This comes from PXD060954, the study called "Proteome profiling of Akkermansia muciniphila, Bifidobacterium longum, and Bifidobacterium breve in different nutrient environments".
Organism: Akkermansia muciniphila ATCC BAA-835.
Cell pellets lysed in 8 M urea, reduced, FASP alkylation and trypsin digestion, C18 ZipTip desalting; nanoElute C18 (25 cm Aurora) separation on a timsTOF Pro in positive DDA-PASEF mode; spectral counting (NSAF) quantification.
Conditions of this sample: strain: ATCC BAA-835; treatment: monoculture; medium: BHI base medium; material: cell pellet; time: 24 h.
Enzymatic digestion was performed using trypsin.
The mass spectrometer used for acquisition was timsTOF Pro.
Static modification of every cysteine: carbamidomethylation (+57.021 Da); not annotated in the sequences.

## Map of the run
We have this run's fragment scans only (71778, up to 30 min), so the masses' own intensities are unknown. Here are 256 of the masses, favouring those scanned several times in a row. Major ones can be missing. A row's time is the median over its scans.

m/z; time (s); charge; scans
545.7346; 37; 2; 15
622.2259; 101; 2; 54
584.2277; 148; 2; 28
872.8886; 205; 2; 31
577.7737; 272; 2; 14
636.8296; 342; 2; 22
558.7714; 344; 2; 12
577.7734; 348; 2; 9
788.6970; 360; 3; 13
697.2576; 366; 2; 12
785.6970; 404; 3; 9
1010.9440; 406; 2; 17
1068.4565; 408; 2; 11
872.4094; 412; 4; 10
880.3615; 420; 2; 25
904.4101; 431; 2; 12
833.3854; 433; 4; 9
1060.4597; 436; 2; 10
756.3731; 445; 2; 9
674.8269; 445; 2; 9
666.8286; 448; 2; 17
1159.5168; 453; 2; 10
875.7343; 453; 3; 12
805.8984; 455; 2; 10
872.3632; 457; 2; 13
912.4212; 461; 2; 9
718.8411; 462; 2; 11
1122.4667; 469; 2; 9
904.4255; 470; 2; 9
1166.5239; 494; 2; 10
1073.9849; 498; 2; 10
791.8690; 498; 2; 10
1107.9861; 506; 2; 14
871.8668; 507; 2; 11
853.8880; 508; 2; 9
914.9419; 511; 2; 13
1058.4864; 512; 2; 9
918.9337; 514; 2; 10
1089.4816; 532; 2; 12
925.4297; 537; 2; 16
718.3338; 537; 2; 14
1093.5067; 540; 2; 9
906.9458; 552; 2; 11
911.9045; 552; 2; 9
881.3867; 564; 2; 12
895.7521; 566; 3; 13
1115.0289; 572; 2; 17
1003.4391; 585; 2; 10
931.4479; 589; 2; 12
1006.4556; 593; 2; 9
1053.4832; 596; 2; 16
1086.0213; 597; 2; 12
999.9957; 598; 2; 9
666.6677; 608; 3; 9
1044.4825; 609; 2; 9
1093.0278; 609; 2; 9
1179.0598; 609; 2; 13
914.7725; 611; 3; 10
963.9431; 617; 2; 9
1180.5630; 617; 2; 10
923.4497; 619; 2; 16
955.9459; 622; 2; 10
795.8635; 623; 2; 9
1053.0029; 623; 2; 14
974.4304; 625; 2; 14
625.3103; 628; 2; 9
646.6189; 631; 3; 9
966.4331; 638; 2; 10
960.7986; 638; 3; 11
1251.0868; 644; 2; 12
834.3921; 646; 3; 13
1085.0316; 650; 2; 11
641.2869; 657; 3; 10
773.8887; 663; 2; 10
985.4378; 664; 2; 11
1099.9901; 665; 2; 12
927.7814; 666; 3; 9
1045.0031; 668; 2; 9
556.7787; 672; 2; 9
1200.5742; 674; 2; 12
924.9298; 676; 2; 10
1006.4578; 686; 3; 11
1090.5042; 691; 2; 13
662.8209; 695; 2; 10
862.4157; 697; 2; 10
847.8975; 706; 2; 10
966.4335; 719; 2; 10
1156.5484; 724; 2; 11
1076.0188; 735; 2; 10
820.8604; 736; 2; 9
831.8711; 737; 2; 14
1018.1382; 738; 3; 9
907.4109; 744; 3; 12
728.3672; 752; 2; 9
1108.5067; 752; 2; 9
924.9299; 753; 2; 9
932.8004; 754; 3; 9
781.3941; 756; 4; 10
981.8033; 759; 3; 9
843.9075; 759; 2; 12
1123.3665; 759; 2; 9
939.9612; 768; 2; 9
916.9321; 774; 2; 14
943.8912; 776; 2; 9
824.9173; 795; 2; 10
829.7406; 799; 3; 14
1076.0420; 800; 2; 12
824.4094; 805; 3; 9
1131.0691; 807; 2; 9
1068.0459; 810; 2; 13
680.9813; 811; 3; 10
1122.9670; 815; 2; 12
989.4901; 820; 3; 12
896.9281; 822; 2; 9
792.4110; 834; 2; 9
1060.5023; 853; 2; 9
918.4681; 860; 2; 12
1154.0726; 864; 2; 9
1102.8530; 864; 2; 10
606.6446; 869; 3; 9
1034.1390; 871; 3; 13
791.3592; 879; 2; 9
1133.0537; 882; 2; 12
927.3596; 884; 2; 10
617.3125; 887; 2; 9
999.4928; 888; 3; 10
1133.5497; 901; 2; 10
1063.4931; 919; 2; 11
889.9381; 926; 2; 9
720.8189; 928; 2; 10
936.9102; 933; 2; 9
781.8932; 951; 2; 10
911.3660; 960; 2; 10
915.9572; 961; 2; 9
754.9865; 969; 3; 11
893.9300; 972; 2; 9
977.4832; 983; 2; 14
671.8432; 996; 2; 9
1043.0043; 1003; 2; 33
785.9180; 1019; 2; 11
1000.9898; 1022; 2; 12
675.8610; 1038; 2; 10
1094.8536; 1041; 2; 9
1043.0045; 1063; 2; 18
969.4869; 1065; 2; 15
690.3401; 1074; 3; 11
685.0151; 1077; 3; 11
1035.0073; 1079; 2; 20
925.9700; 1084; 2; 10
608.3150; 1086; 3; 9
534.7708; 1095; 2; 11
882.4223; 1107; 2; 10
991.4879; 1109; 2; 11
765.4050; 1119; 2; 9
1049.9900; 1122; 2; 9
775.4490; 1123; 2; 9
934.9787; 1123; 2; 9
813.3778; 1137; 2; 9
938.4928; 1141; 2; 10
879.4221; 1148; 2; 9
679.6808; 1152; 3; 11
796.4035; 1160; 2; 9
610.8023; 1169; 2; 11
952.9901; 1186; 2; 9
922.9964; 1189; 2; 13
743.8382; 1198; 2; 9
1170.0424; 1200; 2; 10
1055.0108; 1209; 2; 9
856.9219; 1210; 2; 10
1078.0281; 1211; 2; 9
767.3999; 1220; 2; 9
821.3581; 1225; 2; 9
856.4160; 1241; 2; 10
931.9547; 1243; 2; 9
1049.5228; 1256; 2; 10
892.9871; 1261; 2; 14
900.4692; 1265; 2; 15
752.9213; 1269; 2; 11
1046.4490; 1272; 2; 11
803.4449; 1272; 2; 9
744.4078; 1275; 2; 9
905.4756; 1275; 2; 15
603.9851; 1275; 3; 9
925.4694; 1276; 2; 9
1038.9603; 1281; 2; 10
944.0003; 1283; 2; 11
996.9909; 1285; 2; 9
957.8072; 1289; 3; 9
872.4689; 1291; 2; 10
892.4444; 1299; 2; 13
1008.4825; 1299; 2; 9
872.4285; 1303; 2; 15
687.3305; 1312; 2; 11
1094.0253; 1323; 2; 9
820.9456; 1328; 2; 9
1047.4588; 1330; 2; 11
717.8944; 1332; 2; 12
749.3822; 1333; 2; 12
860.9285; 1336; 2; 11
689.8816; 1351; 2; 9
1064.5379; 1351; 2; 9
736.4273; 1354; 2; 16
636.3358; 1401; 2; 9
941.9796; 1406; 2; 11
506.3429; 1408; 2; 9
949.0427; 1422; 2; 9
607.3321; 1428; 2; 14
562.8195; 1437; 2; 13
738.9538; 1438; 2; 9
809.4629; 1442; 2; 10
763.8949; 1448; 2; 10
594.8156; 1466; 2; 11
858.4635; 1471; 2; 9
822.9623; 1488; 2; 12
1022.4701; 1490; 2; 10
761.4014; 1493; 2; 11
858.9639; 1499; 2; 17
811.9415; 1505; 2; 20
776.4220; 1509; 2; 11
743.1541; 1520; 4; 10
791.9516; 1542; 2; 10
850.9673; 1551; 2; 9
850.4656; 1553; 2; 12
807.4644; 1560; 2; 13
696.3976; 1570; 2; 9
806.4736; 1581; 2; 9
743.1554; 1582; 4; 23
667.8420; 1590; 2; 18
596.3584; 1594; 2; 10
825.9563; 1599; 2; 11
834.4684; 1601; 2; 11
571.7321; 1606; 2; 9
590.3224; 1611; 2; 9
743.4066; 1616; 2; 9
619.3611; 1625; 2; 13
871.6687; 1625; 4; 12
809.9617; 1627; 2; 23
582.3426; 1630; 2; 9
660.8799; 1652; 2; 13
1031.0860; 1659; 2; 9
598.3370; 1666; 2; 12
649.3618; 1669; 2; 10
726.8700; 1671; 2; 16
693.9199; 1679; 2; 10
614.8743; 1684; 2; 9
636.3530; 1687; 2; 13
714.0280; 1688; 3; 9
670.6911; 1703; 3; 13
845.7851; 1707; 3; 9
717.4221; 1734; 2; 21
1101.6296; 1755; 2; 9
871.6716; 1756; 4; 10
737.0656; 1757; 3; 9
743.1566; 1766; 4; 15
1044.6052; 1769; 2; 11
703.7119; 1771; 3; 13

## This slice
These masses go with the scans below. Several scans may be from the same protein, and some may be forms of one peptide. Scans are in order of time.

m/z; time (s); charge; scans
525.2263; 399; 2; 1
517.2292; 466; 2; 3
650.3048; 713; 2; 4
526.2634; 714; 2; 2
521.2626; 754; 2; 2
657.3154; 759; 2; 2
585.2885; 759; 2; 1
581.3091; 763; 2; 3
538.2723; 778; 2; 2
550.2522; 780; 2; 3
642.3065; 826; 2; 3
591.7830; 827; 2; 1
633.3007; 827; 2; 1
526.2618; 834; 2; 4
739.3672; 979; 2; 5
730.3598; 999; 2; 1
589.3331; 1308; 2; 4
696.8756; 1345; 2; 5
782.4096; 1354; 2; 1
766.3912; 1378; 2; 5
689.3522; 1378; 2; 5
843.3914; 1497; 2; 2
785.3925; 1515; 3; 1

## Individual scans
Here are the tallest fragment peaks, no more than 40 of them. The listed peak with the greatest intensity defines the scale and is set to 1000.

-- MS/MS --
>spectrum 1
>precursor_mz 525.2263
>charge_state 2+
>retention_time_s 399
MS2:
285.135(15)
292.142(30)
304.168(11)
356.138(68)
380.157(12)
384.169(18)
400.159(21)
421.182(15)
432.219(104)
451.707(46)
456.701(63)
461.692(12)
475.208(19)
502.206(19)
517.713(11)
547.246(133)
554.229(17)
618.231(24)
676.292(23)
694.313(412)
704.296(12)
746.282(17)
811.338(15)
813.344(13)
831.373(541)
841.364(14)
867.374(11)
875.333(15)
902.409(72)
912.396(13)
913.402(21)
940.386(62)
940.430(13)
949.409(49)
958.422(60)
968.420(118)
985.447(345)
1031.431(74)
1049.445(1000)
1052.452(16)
Putative IDs: {"M(+15.99)AHFDQER": 0.99}
Peak identities:
int(HF) 285.135
b3-CH4SO 292.142
b3 356.138
int(HFD) 400.159
y3 432.219
y7 2+ 451.707
y4 547.246
b5 618.231
y5 694.313
b7-CH4SO 811.338
y6 831.373
b7 875.333
y7 902.409
p 1049.445

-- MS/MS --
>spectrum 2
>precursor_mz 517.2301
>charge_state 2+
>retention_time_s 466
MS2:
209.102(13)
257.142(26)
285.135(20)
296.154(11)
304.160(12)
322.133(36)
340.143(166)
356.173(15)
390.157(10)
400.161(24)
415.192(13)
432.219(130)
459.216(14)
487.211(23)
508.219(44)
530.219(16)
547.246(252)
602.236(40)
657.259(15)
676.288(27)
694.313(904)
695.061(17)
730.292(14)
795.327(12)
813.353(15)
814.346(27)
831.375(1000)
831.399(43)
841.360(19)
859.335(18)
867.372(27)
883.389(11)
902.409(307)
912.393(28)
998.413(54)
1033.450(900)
Against scan 1, this peptide measures about 15.99 Da lighter. Shared peaks include that scan's y3, y4, y5, y6 and y7. Moved by the same mass: scan 1's b3 to 340.143, b5 to 602.236, b7 to 859.335.
Putative IDs: {"MAHFDQER": 0.99}
Peak identities:
int(AH) 209.102
int(HF) 285.135
y2 304.160
b3-H2O 322.133
b3 340.143
int(AHF) 356.173
int(HFD) 400.161
y3-NH3 415.192
y3 432.219
a4 459.216
b4 487.211
p-H2O 2+ 508.219
y4-NH3 530.219
y4 547.246
b5 602.236
y5 694.313
b6 730.292
y6-H2O 813.353
y6-NH3 814.346
y6 831.375
b7 859.335
y7 902.409
p 1033.450

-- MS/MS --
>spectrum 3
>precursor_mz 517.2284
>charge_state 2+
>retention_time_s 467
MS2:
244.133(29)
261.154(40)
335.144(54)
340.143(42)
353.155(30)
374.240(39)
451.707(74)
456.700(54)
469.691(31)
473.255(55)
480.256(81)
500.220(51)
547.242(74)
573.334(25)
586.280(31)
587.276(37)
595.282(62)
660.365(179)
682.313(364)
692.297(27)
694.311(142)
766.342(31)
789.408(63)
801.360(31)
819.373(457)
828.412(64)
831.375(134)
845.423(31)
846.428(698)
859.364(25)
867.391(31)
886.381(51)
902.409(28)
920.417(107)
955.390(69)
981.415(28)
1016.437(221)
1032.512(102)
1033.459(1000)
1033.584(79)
Same precursor as scan 2 and at about the same time. Recurring here: scan 2's b3, y4, y5, y6 and y7.
Putative IDs: {"MAHFDQER": 0.90}
Peak identities:
b3 340.143
y7 2+ 451.707
y4 547.242
y5 694.311
y6 831.375
y7 902.409
Looks chimeric with: SVGESQALNK (2+), giving y2 261.154, y3 374.240, y5 573.334, y6 660.365, y7 789.408, y8 846.428

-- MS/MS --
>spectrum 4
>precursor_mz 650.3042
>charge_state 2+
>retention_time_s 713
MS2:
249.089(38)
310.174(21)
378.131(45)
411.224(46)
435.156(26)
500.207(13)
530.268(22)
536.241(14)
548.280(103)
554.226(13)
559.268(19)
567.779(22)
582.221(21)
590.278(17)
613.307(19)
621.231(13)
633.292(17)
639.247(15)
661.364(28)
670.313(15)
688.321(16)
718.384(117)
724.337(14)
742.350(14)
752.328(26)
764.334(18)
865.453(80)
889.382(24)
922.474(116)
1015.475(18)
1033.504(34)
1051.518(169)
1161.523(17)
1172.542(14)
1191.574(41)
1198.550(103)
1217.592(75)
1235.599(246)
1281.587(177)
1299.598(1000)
Putative IDs: {"TM(+15.99)EGFGIHTYK": 0.99}
Peak identities:
b2 249.089
y2 310.174
b3 378.131
y3 411.224
b4 435.156
y4-H2O 530.268
y4 548.280
a5 554.226
b5 582.221
b6-H2O 621.231
b6 639.247
y5 661.364
y6 718.384
b7 752.328
y7 865.453
b8 889.382
y8 922.474
y9-H2O 1033.504
y9 1051.518
y10 1198.550
p 1299.598

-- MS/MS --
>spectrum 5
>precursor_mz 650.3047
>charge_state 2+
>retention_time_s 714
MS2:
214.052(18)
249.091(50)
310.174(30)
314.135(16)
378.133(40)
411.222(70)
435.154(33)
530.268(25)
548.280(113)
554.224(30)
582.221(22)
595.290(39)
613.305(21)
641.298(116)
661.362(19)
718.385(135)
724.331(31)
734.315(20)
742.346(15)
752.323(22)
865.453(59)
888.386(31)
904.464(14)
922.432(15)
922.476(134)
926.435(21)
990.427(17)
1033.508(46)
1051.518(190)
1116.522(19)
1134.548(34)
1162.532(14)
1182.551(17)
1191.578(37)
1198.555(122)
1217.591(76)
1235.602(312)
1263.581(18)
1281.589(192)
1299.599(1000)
Same precursor as scan 4 and at about the same time. The peaks in common include scan 4's y3, y4, y5, y6, y7, y8, y9 and y10.
Putative IDs: {"TM(+15.99)EGFGIHTYK": 0.99}
Peak identities:
b2 249.091
y2 310.174
b3-CH4SO 314.135
b3 378.133
y3 411.222
b4 435.154
y4-H2O 530.268
y4 548.280
a5 554.224
b5 582.221
p-H2O 2+ 641.298
y5 661.362
y6 718.385
a7 724.331
b7-H2O 734.315
b7 752.323
y7 865.453
y8-H2O 904.464
y8 922.476
b9-CH4SO 926.435
b9 990.427
y9-H2O 1033.508
y9 1051.518
y10-CH4SO 1134.548
y10 1198.555
p 1299.599

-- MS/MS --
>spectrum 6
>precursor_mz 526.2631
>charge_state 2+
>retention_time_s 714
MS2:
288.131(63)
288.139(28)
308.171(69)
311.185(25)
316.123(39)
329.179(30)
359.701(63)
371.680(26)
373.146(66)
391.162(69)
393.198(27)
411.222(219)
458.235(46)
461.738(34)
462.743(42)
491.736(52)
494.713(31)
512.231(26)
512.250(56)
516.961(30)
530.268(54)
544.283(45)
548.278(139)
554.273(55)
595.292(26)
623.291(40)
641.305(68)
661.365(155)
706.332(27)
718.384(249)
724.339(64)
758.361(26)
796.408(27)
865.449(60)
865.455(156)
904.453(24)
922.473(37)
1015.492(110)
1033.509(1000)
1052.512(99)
Compared with scan 4, this peptide measures about 248.08 Da lighter. Shared peaks include that scan's y3, y4, y5, y6, y7 and y8. Shifted by that mass: scan 4's b6 to 391.162 (b4 here), b8 to 641.305 (b6 here).
Putative IDs: {"EGFGIHTYK": 0.99}
Peak identities:
int(GIH) 308.171
y6 2+ 359.701
b7 2+ 371.680
b4-H2O 373.146
b4 391.162
y3 411.222
y8 2+ 461.738
y4-H2O 530.268
y4 548.278
b6-H2O 623.291
b6 641.305
y5 661.365
y6 718.384
b7-H2O 724.339
y7 865.455
y8-H2O 904.453
y8 922.473

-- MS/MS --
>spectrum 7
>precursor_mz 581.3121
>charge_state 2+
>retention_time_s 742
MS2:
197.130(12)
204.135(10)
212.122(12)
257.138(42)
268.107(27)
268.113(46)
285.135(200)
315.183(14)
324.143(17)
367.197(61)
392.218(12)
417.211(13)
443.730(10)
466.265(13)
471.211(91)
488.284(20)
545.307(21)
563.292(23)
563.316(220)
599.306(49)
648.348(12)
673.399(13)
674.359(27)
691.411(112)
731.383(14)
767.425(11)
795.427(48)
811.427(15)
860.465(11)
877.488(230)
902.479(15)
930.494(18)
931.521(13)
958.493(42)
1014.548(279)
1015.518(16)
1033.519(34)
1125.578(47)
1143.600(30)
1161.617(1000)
Putative IDs: {"FHWKPVYGK": 0.99}
Peak identities:
y2 204.135
a2 257.138
b2 285.135
int(HW) 324.143
y3 367.197
int(PVYG) 417.211
y4 466.265
b3 471.211
int(KPVY) 488.284
y5 563.316
b4 599.306
y6 691.411
b6 795.427
y7-NH3 860.465
y7 877.488
a7 930.494
b7 958.493
y8 1014.548
b8 1015.518
p 1161.617

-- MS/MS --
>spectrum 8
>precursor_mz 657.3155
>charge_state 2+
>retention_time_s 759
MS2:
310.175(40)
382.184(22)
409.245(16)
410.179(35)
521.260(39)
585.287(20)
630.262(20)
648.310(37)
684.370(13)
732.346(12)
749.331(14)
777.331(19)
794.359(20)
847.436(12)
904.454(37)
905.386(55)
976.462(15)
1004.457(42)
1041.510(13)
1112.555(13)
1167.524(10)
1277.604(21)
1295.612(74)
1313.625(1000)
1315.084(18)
Putative IDs: {"GSGAHGYFQVYK": 0.99}
Peak identities:
y2 310.175
a5 382.184
y3 409.245
b5 410.179
y8 2+ 521.260
y10 2+ 585.287
b7 630.262
p-H2O 2+ 648.310
y5 684.370
a8 749.331
b8 777.331
y6 847.436
y7 904.454
b9 905.386
a10 976.462
b10 1004.457
y8 1041.510
y9 1112.555
b11 1167.524
p 1313.625

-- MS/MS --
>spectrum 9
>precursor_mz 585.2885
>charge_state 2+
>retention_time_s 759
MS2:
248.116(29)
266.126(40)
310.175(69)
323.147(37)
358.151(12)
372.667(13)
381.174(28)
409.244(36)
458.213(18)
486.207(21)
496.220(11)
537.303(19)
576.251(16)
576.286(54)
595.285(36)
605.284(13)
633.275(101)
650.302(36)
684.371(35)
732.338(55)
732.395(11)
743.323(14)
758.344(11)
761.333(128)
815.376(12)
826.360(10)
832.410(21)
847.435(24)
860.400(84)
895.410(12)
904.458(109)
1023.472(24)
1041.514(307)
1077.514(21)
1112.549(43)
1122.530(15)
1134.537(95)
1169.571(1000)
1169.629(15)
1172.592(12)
Against scan 8, the neutral mass is about 144.05 Da lighter. Recurring here: scan 8's y2, y3, y5, y6, y7, y8 and y9. Shifted by that mass: scan 8's b5 to 266.126 (b3 here), b7 to 486.207 (b5 here), b8 to 633.275 (b6 here), b9 to 761.333 (b7 here), b10 to 860.400 (b8 here).
Putative IDs: {"GAHGYFQVYK": 0.99}
Peak identities:
b3-H2O 248.116
b3 266.126
y2 310.175
b4 323.147
int(HGY) 358.151
b7 2+ 381.174
y3 409.244
a5 458.213
b5 486.207
int(GYFQ) 496.220
y4 537.303
p-H2O 2+ 576.286
a6 605.284
b6 633.275
y5 684.371
b7-H2O 743.323
b7 761.333
a8 832.410
y6 847.435
b8 860.400
y7 904.458
b9 1023.472
y8 1041.514
y9 1112.549
p 1169.571

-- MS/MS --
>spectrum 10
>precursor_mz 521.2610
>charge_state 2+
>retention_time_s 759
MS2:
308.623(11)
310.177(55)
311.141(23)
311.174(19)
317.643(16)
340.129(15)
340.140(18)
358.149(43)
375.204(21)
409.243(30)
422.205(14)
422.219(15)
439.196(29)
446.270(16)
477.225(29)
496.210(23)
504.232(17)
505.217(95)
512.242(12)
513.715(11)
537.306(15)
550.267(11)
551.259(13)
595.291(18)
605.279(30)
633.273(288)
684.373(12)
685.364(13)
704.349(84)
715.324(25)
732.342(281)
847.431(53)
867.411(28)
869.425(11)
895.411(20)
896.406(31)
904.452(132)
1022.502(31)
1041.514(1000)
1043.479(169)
Compared with scan 9, this peptide measures about 128.06 Da lighter. The peaks in common include scan 9's y2, y3, y5, y6 and y7. Shifted by that mass: scan 9's b5 to 358.149 (b3 here), b6 to 505.217 (b4 here), b7 to 633.273 (b5 here), b8 to 732.342 (b6 here), b9 to 895.411 (b7 here).
Putative IDs: {"HGYFQVYK": 0.99}
Peak identities:
y2 310.177
b3-H2O 340.140
b3 358.149
int(FQV) 375.204
y3 409.243
b7-H2O 2+ 439.196
a4 477.225
b4 505.217
a5 605.279
b5 633.273
y5 684.373
a6 704.349
b6 732.342
y6 847.431
a7 867.411
b7 895.411
y7 904.452
p 1041.514

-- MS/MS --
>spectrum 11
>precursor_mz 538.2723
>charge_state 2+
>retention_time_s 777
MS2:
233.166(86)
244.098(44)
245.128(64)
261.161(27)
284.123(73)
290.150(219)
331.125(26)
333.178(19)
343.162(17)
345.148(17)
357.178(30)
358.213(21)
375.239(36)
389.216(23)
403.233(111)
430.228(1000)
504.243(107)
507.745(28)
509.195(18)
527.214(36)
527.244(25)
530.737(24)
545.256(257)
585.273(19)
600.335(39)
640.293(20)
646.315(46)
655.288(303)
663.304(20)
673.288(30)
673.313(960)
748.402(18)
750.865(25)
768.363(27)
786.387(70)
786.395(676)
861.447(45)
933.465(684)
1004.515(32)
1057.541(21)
Putative IDs: {"AAFLQDPGEK": 0.99}
Peak identities:
int(FL-CO) 233.166
int(FL) 261.161
int(PGE) 284.123
b3 290.150
y3 333.178
int(LQD) 357.178
a4 375.239
int(FLQ) 389.216
b4 403.233
y4 430.228
int(FLQD) 504.243
y5-H2O 527.244
y5 545.256
b6 646.315
y6 673.313
y7 786.395
y8 933.465
y9 1004.515

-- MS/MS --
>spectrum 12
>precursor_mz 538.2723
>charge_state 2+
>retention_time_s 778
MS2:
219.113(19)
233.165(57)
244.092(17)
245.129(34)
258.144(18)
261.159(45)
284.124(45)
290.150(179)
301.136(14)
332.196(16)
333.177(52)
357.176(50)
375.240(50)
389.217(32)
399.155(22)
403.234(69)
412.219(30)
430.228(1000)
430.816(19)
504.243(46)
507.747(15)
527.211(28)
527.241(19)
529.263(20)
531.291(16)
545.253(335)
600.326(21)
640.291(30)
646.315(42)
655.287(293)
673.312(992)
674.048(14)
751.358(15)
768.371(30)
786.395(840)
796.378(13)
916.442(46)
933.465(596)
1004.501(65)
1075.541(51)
The same precursor as scan 11 and at about the same time. Shared peaks include that scan's b6, y3, y4, y5, y6, y7, y8 and y9.
Putative IDs: {"AAFLQDPGEK": 0.99}
Peak identities:
int(AF) 219.113
int(FL-CO) 233.165
int(QD) 244.092
y2-H2O 258.144
int(FL) 261.159
int(PGE) 284.124
b3 290.150
int(AFL) 332.196
y3 333.177
int(LQD) 357.176
a4 375.240
int(FLQ) 389.217
b4 403.234
y4-H2O 412.219
y4 430.228
int(FLQD) 504.243
y5-H2O 527.241
p-H2O 2+ 529.263
b5 531.291
y5 545.253
b6 646.315
y6 673.312
y7 786.395
y8-NH3 916.442
y8 933.465
y9 1004.501
p 1075.541

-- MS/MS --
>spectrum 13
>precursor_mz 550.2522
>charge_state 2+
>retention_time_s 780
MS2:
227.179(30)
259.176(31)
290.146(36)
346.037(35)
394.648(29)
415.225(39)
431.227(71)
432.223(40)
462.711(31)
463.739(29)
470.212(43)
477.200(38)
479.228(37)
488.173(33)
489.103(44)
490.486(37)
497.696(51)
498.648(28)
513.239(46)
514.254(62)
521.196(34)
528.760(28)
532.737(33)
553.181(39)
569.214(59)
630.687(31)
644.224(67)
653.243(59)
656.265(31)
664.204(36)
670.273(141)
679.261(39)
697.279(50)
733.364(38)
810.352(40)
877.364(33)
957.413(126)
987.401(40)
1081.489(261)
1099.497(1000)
Compared with scan 11, the neutral mass is about 23.96 Da heavier. The peaks in common include scan 11's b3. Moved by the same mass: scan 11's b6 to 670.273, y5 to 569.214, y6 to 697.279, y7 to 810.352, y8 to 957.413.
Putative IDs: {"AAFLQDPGEK plus an aluminium ion in place of three protons (+23.958 Da), site not determined": 0.90}
Peak identities:
b3 290.146
y8-H2O 2+ 470.212
b5-NH3 514.254
y5 569.214
b6-NH3 653.243
b6 670.273
y6-H2O 679.261
y6 697.279
y7 810.352
y8 957.413
p 1099.497

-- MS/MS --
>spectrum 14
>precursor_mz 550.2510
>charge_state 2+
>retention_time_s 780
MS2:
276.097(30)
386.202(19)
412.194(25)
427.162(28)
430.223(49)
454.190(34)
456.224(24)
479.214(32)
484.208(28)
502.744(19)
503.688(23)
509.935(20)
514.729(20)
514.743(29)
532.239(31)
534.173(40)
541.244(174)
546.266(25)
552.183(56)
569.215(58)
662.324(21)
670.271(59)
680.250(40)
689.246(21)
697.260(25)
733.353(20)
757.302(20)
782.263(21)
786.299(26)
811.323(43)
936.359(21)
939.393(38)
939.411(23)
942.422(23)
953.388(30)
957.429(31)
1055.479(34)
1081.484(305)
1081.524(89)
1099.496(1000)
Same precursor as scan 13 and at about the same time. Recurring here: scan 13's b6, y5 and y8.
Putative IDs: {"AAFLQDPGEK with an aluminium ion in place of three protons (+23.958 Da); the site is not settled": 0.90}
Peak identities:
y4 430.223
y8 2+ 479.214
y9 2+ 514.729
p-H2O 2+ 541.244
y5-NH3 552.183
y5 569.215
b6 670.271
y6-NH3 680.250
y6 697.260
b9-NH3 936.359
y8-H2O 939.411
b9 953.388
y8 957.429
p 1099.496

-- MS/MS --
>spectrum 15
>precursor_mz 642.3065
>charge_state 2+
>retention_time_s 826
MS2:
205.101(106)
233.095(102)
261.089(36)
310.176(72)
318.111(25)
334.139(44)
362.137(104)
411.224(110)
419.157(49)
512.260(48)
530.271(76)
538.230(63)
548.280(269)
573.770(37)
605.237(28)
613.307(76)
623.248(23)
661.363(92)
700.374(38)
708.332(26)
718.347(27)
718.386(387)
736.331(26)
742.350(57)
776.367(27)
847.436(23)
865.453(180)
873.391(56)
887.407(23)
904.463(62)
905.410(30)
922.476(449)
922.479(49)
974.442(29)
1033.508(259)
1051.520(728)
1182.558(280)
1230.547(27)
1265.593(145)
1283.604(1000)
Against scan 4, the neutral mass is about 16.00 Da lighter. The peaks in common include scan 4's y2, y3, y4, y5, y6, y7, y8 and y9. Shifted by that mass: scan 4's b2 to 233.095, b3 to 362.137, b4 to 419.157, b6 to 623.248, b7 to 736.331.
Putative IDs: {"TMEGFGIHTYK": 0.99}
Peak identities:
a2 205.101
b2 233.095
int(ME) 261.089
y2 310.176
int(MEG) 318.111
a3 334.139
b3 362.137
y3 411.224
b4 419.157
y4-H2O 530.271
y4 548.280
b6-H2O 605.237
b6 623.248
y5 661.363
y6-H2O 700.374
a7 708.332
y6 718.386
b7 736.331
y7-H2O 847.436
y7 865.453
b8 873.391
y8-H2O 904.463
y8 922.479
b9 974.442
y9-H2O 1033.508
y9 1051.520
y10 1182.558
p 1283.604

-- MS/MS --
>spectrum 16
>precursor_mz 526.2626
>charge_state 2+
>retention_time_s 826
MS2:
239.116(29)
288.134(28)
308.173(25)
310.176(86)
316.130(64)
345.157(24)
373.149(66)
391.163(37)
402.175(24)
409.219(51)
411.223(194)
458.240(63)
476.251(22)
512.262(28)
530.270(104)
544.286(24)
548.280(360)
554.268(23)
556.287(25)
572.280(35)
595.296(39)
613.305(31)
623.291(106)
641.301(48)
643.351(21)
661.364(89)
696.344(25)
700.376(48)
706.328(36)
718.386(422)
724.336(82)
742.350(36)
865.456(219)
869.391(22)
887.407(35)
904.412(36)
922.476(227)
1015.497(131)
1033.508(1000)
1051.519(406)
Same precursor as scan 6, but 2 min later. Shared peaks include that scan's b4, b6, y3, y4, y5, y6, y7 and y8.
Putative IDs: {"EGFGIHTYK": 0.99}
Peak identities:
int(GIH) 308.173
y2 310.176
b3-H2O 316.130
b4-H2O 373.149
b4 391.163
int(HTY) 402.175
int(GIHT) 409.219
y3 411.223
y4-H2O 530.270
y4 548.280
a6 613.305
b6-H2O 623.291
b6 641.301
y5-H2O 643.351
y5 661.364
y6-H2O 700.376
y6 718.386
b7-H2O 724.336
b7 742.350
y7 865.456
b8-H2O 887.407
y8 922.476
p 1051.519

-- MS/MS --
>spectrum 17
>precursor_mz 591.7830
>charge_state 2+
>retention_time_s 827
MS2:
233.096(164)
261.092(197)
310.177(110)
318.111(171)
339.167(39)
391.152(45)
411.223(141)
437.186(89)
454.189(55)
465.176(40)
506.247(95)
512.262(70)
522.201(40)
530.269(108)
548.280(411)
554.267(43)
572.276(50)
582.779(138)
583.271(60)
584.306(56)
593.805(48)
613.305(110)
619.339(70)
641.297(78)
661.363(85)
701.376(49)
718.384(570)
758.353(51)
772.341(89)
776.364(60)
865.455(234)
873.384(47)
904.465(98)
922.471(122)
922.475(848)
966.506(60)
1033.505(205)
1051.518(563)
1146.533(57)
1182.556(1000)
Against scan 15, this peptide measures about 101.05 Da lighter. Shared peaks include that scan's y2, y3, y4, y5, y6, y7, y8 and y9. Shifted by that mass: that scan's b3 to 261.092 (b2 here), b4 to 318.111 (b3 here), b6 to 522.201 (b5 here), b8 to 772.341 (b7 here), b9 to 873.384 (b8 here).
Putative IDs: {"MEGFGIHTYK": 0.99}
Peak identities:
a2 233.096
b2 261.092
y2 310.177
b3 318.111
y3 411.223
a4 437.186
b4 465.176
b5 522.201
y4-H2O 530.269
y4 548.280
p-H2O 2+ 582.779
p-NH3 2+ 583.271
y5 661.363
y6 718.384
b7 772.341
y7 865.455
b8 873.384
y8-H2O 904.465
y8 922.475
y9-H2O 1033.505
y9 1051.518
p 1182.556

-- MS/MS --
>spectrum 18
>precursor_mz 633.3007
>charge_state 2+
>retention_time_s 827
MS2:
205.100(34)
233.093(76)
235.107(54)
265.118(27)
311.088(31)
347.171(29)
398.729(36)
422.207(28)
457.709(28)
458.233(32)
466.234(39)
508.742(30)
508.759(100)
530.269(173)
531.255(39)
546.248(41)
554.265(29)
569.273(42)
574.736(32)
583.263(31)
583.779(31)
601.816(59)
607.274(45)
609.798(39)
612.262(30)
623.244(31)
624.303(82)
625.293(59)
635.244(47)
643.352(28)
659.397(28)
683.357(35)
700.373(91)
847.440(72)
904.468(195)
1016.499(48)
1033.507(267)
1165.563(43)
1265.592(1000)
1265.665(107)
Against scan 15, this peptide measures about 18.01 Da lighter. The peaks in common include scan 15's b2 and b6. Shifted by that mass: that scan's y4 to 530.269, y5 to 643.352, y6 to 700.373, y7 to 847.440, y8 to 904.468.
Putative IDs: {"TMEGFGIHT(-18.01)YK": 0.70}
Peak identities:
a2 205.100
b2 233.093
y9-NH3 2+ 508.742
y4 530.269
b6 623.244
y5 643.352
y6 700.373
y7 847.440
y8 904.468
y9 1033.507
p 1265.592

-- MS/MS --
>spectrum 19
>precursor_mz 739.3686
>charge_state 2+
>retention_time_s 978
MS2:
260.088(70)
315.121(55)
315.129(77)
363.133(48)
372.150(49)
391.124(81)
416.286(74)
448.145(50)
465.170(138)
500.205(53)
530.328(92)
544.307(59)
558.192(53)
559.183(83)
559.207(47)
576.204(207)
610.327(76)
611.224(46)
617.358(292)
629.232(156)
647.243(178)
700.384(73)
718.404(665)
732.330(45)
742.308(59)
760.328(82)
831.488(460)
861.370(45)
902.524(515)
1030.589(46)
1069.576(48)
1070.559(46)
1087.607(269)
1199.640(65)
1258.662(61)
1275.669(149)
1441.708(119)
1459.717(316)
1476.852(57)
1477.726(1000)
Putative IDs: {"SN(+0.98)GMGQALTSNLGVK": 0.95}
Peak identities:
b3 260.088
a4 363.133
b4 391.124
y4 416.286
b5 448.145
y5 530.328
y11 2+ 544.307
b6-H2O 558.192
b6-NH3 559.183
b6 576.204
y6 617.358
b7-H2O 629.232
b7 647.243
y7 718.404
a8 732.330
b8-H2O 742.308
b8 760.328
y8 831.488
b9 861.370
y9 902.524
y10 1030.589
y11 1087.607
y13-NH3 1258.662
y13 1275.669
p 1477.726

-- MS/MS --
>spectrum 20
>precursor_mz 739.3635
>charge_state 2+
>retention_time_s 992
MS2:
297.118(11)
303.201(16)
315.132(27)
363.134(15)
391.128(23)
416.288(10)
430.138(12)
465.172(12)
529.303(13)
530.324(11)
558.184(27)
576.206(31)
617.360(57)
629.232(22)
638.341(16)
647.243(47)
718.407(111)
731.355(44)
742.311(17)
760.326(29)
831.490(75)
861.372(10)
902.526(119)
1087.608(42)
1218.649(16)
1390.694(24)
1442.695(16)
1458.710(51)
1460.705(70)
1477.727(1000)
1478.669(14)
Same precursor as scan 19 and at about the same time. The peaks in common include scan 19's b9, y4, y5, y6, y7, y8, y9 and y11.
Putative IDs: {"SN(+0.98)GMGQALTSNLGVK": 0.98}
Peak identities:
y3 303.201
a4 363.134
b4 391.128
y4 416.288
b5-H2O 430.138
y5 530.324
b6 576.206
y6 617.360
b7-H2O 629.232
y13 2+ 638.341
b7 647.243
y7 718.407
b8-H2O 742.311
b8 760.326
y8 831.490
b9 861.372
y9 902.526
y11 1087.608
y12 1218.649
y14 1390.694
p 1477.727

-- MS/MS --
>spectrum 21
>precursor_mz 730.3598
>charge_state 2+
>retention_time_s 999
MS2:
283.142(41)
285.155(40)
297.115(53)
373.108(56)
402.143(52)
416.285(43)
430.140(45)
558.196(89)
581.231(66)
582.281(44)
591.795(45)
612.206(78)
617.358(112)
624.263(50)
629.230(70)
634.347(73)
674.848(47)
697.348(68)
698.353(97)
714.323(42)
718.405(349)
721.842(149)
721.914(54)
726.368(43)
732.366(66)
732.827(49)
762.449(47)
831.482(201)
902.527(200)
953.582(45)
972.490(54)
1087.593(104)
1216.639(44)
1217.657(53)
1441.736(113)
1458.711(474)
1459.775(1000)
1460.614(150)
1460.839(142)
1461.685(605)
Against scan 20, the neutral mass is about 18.01 Da lighter. Recurring here: that scan's y4, y6, y7, y8, y9 and y11. Shifted by that mass: that scan's b6 to 558.196, b7 to 629.230.
Putative IDs: {"SN(-17.03)GMGQALTSNLGVK": 0.70}
Peak identities:
int(NLG) 285.155
a5 402.143
y4 416.285
b5 430.140
b6 558.196
b7-NH3 612.206
y6 617.358
b7 629.230
y7 718.405
p-NH3 2+ 721.842
y8 831.482
y9 902.527
y11 1087.593

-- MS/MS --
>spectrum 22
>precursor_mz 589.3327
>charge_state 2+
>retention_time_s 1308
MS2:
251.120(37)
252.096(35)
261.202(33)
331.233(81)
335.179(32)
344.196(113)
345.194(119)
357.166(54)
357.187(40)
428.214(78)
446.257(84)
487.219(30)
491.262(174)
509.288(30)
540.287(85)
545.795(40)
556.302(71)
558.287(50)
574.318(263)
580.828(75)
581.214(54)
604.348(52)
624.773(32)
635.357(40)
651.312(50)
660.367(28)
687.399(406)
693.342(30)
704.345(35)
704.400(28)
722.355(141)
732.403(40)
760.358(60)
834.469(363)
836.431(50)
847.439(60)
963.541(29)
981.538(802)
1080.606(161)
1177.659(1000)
Putative IDs: {"PVFFIQDAIK": 0.99}
Peak identities:
y3 331.233
b3 344.196
int(IQDA) 428.214
y4 446.257
b4 491.262
y5-H2O 556.302
y5 574.318
b5 604.348
y6 687.399
b6 732.403
y7 834.469
b7 847.439
y8 981.538
y9 1080.606
p 1177.659

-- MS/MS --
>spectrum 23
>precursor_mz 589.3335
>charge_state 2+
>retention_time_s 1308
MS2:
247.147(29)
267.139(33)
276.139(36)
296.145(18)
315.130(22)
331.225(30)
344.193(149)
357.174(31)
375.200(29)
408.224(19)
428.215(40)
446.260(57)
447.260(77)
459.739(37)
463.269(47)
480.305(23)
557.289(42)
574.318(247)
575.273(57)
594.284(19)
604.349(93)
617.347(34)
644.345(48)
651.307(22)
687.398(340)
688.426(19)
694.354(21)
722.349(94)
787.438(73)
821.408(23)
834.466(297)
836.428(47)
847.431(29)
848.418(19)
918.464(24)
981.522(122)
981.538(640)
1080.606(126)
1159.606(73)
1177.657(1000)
The same precursor as scan 22 and at about the same time. The peaks in common include that scan's b5, b7, y4, y5, y6, y7, y8 and y9.
Putative IDs: {"PVFFIQDAIK": 0.99}
Peak identities:
int(QDA) 315.130
b3 344.193
int(IQD) 357.174
int(FFI) 408.224
int(IQDA) 428.215
y4 446.260
y5-NH3 557.289
y5 574.318
b5 604.349
y6 687.398
y7 834.466
b7 847.431
b8 918.464
y8 981.538
y9 1080.606
p 1177.657

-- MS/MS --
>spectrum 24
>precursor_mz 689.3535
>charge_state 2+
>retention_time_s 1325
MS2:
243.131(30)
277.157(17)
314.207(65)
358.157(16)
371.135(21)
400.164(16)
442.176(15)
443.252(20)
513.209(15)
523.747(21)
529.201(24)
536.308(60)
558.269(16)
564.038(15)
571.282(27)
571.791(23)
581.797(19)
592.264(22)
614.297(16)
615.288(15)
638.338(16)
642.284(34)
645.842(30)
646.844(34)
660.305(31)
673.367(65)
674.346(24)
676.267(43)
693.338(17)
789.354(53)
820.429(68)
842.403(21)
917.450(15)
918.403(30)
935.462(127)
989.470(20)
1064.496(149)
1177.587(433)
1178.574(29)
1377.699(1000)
Putative IDs: {"SLLEDFHFLEK": 0.99}
Peak identities:
b3 314.207
int(DFH) 400.164
b4 443.252
y8-H2O 2+ 523.747
int(EDFH) 529.201
y4 536.308
y10 2+ 645.842
y5 673.367
y6 820.429
b7 842.403
y7-H2O 917.450
y7 935.462
b8 989.470
y8 1064.496
y9 1177.587
p 1377.699

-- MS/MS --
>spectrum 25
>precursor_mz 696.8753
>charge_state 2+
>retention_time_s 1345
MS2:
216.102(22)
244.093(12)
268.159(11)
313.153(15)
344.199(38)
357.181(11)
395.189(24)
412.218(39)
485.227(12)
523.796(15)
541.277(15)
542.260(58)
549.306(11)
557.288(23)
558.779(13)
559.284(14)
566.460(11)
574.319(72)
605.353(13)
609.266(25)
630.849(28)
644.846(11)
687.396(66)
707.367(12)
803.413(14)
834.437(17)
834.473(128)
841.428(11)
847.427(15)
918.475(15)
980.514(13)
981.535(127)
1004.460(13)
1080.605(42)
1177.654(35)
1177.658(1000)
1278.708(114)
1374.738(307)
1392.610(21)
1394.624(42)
Compared with scan 23, this peptide measures about 215.08 Da heavier. The peaks in common include scan 23's y5, y6, y7, y8 and y9. Moved by the same mass: scan 23's b3 to 559.284 (b5 here).
Putative IDs: {"NTPVFFIQDAIK": 0.99}
Peak identities:
b2 216.102
int(QD) 244.093
b3 313.153
y6 2+ 344.199
b4-NH3 395.189
b4 412.218
b5-H2O 541.277
b5-NH3 542.260
y5-NH3 557.288
b5 559.284
y5 574.319
y11-H2O 2+ 630.849
y6 687.396
y7 834.473
y8 981.535
y9 1080.605
y10 1177.658
y11 1278.708

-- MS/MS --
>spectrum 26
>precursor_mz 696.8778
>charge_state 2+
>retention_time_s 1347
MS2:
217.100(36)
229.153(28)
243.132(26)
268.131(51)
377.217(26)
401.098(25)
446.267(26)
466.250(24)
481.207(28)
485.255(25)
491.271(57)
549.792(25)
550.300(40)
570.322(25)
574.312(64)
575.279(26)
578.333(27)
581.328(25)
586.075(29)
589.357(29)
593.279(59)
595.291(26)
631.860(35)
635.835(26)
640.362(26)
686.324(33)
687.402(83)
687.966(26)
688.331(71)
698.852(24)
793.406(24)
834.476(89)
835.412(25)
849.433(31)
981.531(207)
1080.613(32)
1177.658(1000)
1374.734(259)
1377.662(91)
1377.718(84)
The same precursor as scan 25 and at about the same time. Recurring here: scan 25's y5, y6, y7, y8, y9 and y10.
Putative IDs: {"NTPVFFIQDAIK": 0.99}
Peak identities:
y4 446.267
y8 2+ 491.271
y5 574.312
y6 687.402
y7 834.476
y8 981.531
y9 1080.613
y10 1177.658

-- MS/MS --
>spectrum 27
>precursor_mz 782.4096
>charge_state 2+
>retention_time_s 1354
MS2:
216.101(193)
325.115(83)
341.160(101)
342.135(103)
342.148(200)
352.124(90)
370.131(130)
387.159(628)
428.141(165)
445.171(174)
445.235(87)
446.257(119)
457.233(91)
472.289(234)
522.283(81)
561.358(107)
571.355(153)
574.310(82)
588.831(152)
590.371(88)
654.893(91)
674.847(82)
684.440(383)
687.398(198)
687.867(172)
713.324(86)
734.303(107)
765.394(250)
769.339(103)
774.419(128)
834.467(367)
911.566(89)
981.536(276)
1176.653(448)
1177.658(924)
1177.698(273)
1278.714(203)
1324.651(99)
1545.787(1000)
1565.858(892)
Against scan 26, this peptide measures about 171.06 Da heavier. Shared peaks include that scan's y4, y5, y6, y7, y8 and y10.
Putative IDs: {"GNNTPVFFIQDAIK": 0.99}
Peak identities:
b4-NH3 370.131
b4 387.159
y4 446.257
y5 574.310
y6 687.398
y12-H2O 2+ 687.867
b7-NH3 713.324
y7 834.467
y8 981.536
y10 1177.658
y11 1278.714

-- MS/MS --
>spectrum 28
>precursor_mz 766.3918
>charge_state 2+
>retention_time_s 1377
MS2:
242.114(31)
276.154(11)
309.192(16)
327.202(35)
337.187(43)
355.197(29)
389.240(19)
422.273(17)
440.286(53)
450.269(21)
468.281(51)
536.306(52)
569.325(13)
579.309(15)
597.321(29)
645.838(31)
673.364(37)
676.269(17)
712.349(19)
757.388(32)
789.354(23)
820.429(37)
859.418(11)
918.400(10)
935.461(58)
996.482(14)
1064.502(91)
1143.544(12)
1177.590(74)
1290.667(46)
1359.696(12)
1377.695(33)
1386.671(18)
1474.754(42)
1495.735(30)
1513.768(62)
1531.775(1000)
Relative to scan 24, the neutral mass is about 154.08 Da heavier. The peaks in common include that scan's y4, y5, y6, y7, y8, y9 and y10 2+. Shifted by that mass: that scan's b3 to 468.281 (b5 here), b4 to 597.321 (b6 here), b7 to 996.482 (b9 here), b8 to 1143.544 (b10 here).
Putative IDs: {"GPSLLEDFHFLEK": 0.99}
Peak identities:
b3 242.114
y2 276.154
a4 327.202
b4-H2O 337.187
b4 355.197
y3 389.240
a5 440.286
b5-H2O 450.269
b5 468.281
y4 536.306
a6 569.325
b6-H2O 579.309
b6 597.321
y10 2+ 645.838
y5 673.364
b7 712.349
p-H2O 2+ 757.388
y6 820.429
b8 859.418
y7 935.461
b9 996.482
y8 1064.502
b10 1143.544
y9 1177.590
y10 1290.667
y11-H2O 1359.696
y11 1377.695
y12 1474.754
p 1531.775

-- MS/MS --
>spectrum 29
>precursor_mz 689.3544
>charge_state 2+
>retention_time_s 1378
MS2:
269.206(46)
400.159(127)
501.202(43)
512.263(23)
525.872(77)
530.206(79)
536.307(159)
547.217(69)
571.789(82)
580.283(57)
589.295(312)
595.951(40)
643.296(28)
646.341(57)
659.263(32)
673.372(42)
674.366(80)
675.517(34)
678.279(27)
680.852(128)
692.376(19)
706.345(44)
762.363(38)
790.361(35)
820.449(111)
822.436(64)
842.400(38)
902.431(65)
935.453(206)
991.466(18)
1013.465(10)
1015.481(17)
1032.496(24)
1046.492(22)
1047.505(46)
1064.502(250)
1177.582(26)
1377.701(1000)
Same precursor as scan 24. Recurring here: scan 24's b7, y4, y5, y7, y8 and y9.
Putative IDs: {"SLLEDFHFLEK": 0.99}
Peak identities:
int(DFH) 400.159
y4 536.307
y9-H2O 2+ 580.283
y9 2+ 589.295
y5 673.372
b7 842.400
y7 935.453
y8-H2O 1046.492
y8 1064.502
y9 1177.582
p 1377.701

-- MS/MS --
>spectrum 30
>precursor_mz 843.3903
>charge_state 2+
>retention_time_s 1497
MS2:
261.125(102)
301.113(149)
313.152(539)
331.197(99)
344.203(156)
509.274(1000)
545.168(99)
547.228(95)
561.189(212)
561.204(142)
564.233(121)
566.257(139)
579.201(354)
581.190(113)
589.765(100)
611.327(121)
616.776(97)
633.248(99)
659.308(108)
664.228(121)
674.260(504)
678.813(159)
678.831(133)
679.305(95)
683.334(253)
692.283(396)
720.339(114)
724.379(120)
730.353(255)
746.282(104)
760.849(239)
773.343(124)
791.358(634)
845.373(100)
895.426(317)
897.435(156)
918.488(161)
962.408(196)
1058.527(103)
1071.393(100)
Putative IDs: {"EGNYDLVGNNTPVFF": 0.99}
Peak identities:
b3 301.113
y2 313.152
y4 509.274
b5-H2O 561.189
b5 579.201
b6 692.283
b7-H2O 773.343
b7 791.358
y8 895.426
b9 962.408

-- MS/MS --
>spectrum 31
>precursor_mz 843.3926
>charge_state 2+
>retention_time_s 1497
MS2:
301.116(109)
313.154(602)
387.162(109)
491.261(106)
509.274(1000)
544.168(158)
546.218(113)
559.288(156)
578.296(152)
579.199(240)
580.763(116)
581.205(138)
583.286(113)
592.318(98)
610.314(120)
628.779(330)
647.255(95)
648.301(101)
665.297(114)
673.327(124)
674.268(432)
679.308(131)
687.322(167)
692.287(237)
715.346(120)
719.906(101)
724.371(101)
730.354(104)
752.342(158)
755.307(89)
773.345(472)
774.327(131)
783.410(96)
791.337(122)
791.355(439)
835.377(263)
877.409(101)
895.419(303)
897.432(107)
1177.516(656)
Same precursor as scan 30 and at about the same time. Shared peaks include that scan's b3, b5, b6, b7, y2, y4 and y8.
Putative IDs: {"EGNYDLVGNNTPVFF": 0.99}
Peak identities:
b3 301.116
y2 313.154
int(GNNT) 387.162
y4-H2O 491.261
y4 509.274
b5 579.199
y5-H2O 592.318
y5 610.314
b6-H2O 674.268
b6 692.287
y6 724.371
b7-H2O 773.345
b7-NH3 774.327
b7 791.355
y8-H2O 877.409
y8 895.419
b11 1177.516

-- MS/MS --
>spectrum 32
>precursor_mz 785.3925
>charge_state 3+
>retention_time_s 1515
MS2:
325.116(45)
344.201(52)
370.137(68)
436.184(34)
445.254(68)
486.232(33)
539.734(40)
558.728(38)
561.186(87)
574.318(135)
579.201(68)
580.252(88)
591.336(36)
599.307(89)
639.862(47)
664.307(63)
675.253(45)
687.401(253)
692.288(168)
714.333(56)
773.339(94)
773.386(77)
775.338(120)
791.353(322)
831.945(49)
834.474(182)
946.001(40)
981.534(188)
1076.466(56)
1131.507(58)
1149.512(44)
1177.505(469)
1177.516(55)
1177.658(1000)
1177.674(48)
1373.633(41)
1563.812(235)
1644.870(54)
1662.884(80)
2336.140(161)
Against scan 31, this peptide measures about 668.39 Da heavier. Shared peaks include that scan's b5, b6, b7 and b11. Shifted by that mass: that scan's y2 to 981.534 (y8 here), y4 to 1177.658 (y10 here), y8 to 1563.812 (y14 here).
Putative IDs: {"EGNYDLVGNNTPVFFIQDAIK": 0.99}
Peak identities:
y6 2+ 344.201
b5-H2O 561.186
y5 574.318
b5 579.201
y11 2+ 639.862
b6-NH3 675.253
y6 687.401
b6 692.288
b7-H2O 773.339
b7 791.353
y15 2+ 831.945
y7 834.474
y17 2+ 946.001
y8 981.534
b10 1076.466
a11 1149.512
b11 1177.516
y10 1177.658
b13 1373.633
y14 1563.812
y15-H2O 1644.870
y15 1662.884

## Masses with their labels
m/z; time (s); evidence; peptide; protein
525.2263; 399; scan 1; M(+15.99)AHFDQER; Catalase (B2UPA8)
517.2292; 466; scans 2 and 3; MAHFDQER; Catalase (B2UPA8)
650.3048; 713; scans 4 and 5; TM(+15.99)EGFGIHTYK; Catalase (B2UPA8)
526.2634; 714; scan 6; EGFGIHTYK; Catalase (B2UPA8)
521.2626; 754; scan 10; HGYFQVYK; Catalase (B2UPA8)
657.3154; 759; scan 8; GSGAHGYFQVYK; Catalase (B2UPA8)
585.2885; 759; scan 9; GAHGYFQVYK; Catalase (B2UPA8)
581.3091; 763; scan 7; FHWKPVYGK; Catalase (B2UPA8)
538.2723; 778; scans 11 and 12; AAFLQDPGEK; Catalase (B2UPA8)
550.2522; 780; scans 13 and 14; AAFLQDPGEK plus an aluminium ion in place of three protons (+23.958 Da), site not determined; Catalase (B2UPA8)
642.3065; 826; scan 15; TMEGFGIHTYK; Catalase (B2UPA8)
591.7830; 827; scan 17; MEGFGIHTYK; Catalase (B2UPA8)
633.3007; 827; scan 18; TMEGFGIHT(-18.01)YK (uncertain); Catalase (B2UPA8), if the peptide is right
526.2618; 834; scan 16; EGFGIHTYK; Catalase (B2UPA8)
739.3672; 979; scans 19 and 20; SN(+0.98)GMGQALTSNLGVK; Catalase (B2UPA8)
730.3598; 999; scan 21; SN(-17.03)GMGQALTSNLGVK (uncertain); Catalase (B2UPA8), if the peptide is right
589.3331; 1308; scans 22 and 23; PVFFIQDAIK; Catalase (B2UPA8)
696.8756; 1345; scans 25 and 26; NTPVFFIQDAIK; Catalase (B2UPA8)
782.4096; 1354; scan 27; GNNTPVFFIQDAIK; Catalase (B2UPA8)
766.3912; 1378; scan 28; GPSLLEDFHFLEK; Catalase (B2UPA8)
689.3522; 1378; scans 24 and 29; SLLEDFHFLEK; Catalase (B2UPA8)
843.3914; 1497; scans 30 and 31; EGNYDLVGNNTPVFF; Catalase (B2UPA8)
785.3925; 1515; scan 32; EGNYDLVGNNTPVFFIQDAIK; Catalase (B2UPA8)

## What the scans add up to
- Scans 1, 2, 3, 4, 5, 6, 7, 8, 9, 10, 11, 12, 13, 14, 15, 16, 17, 19, 20, 22, 23, 24, 25, 26, 27, 28, 29, 30, 31 and 32: 17 peptides of Catalase (Amuc_2070, B2UPA8). These scans cover residues 71-85, 99-119, 129-140, 148-157, 191-211, 266-276 and 289-297 of its 751 residues. Scans 18 and 21 may belong here too.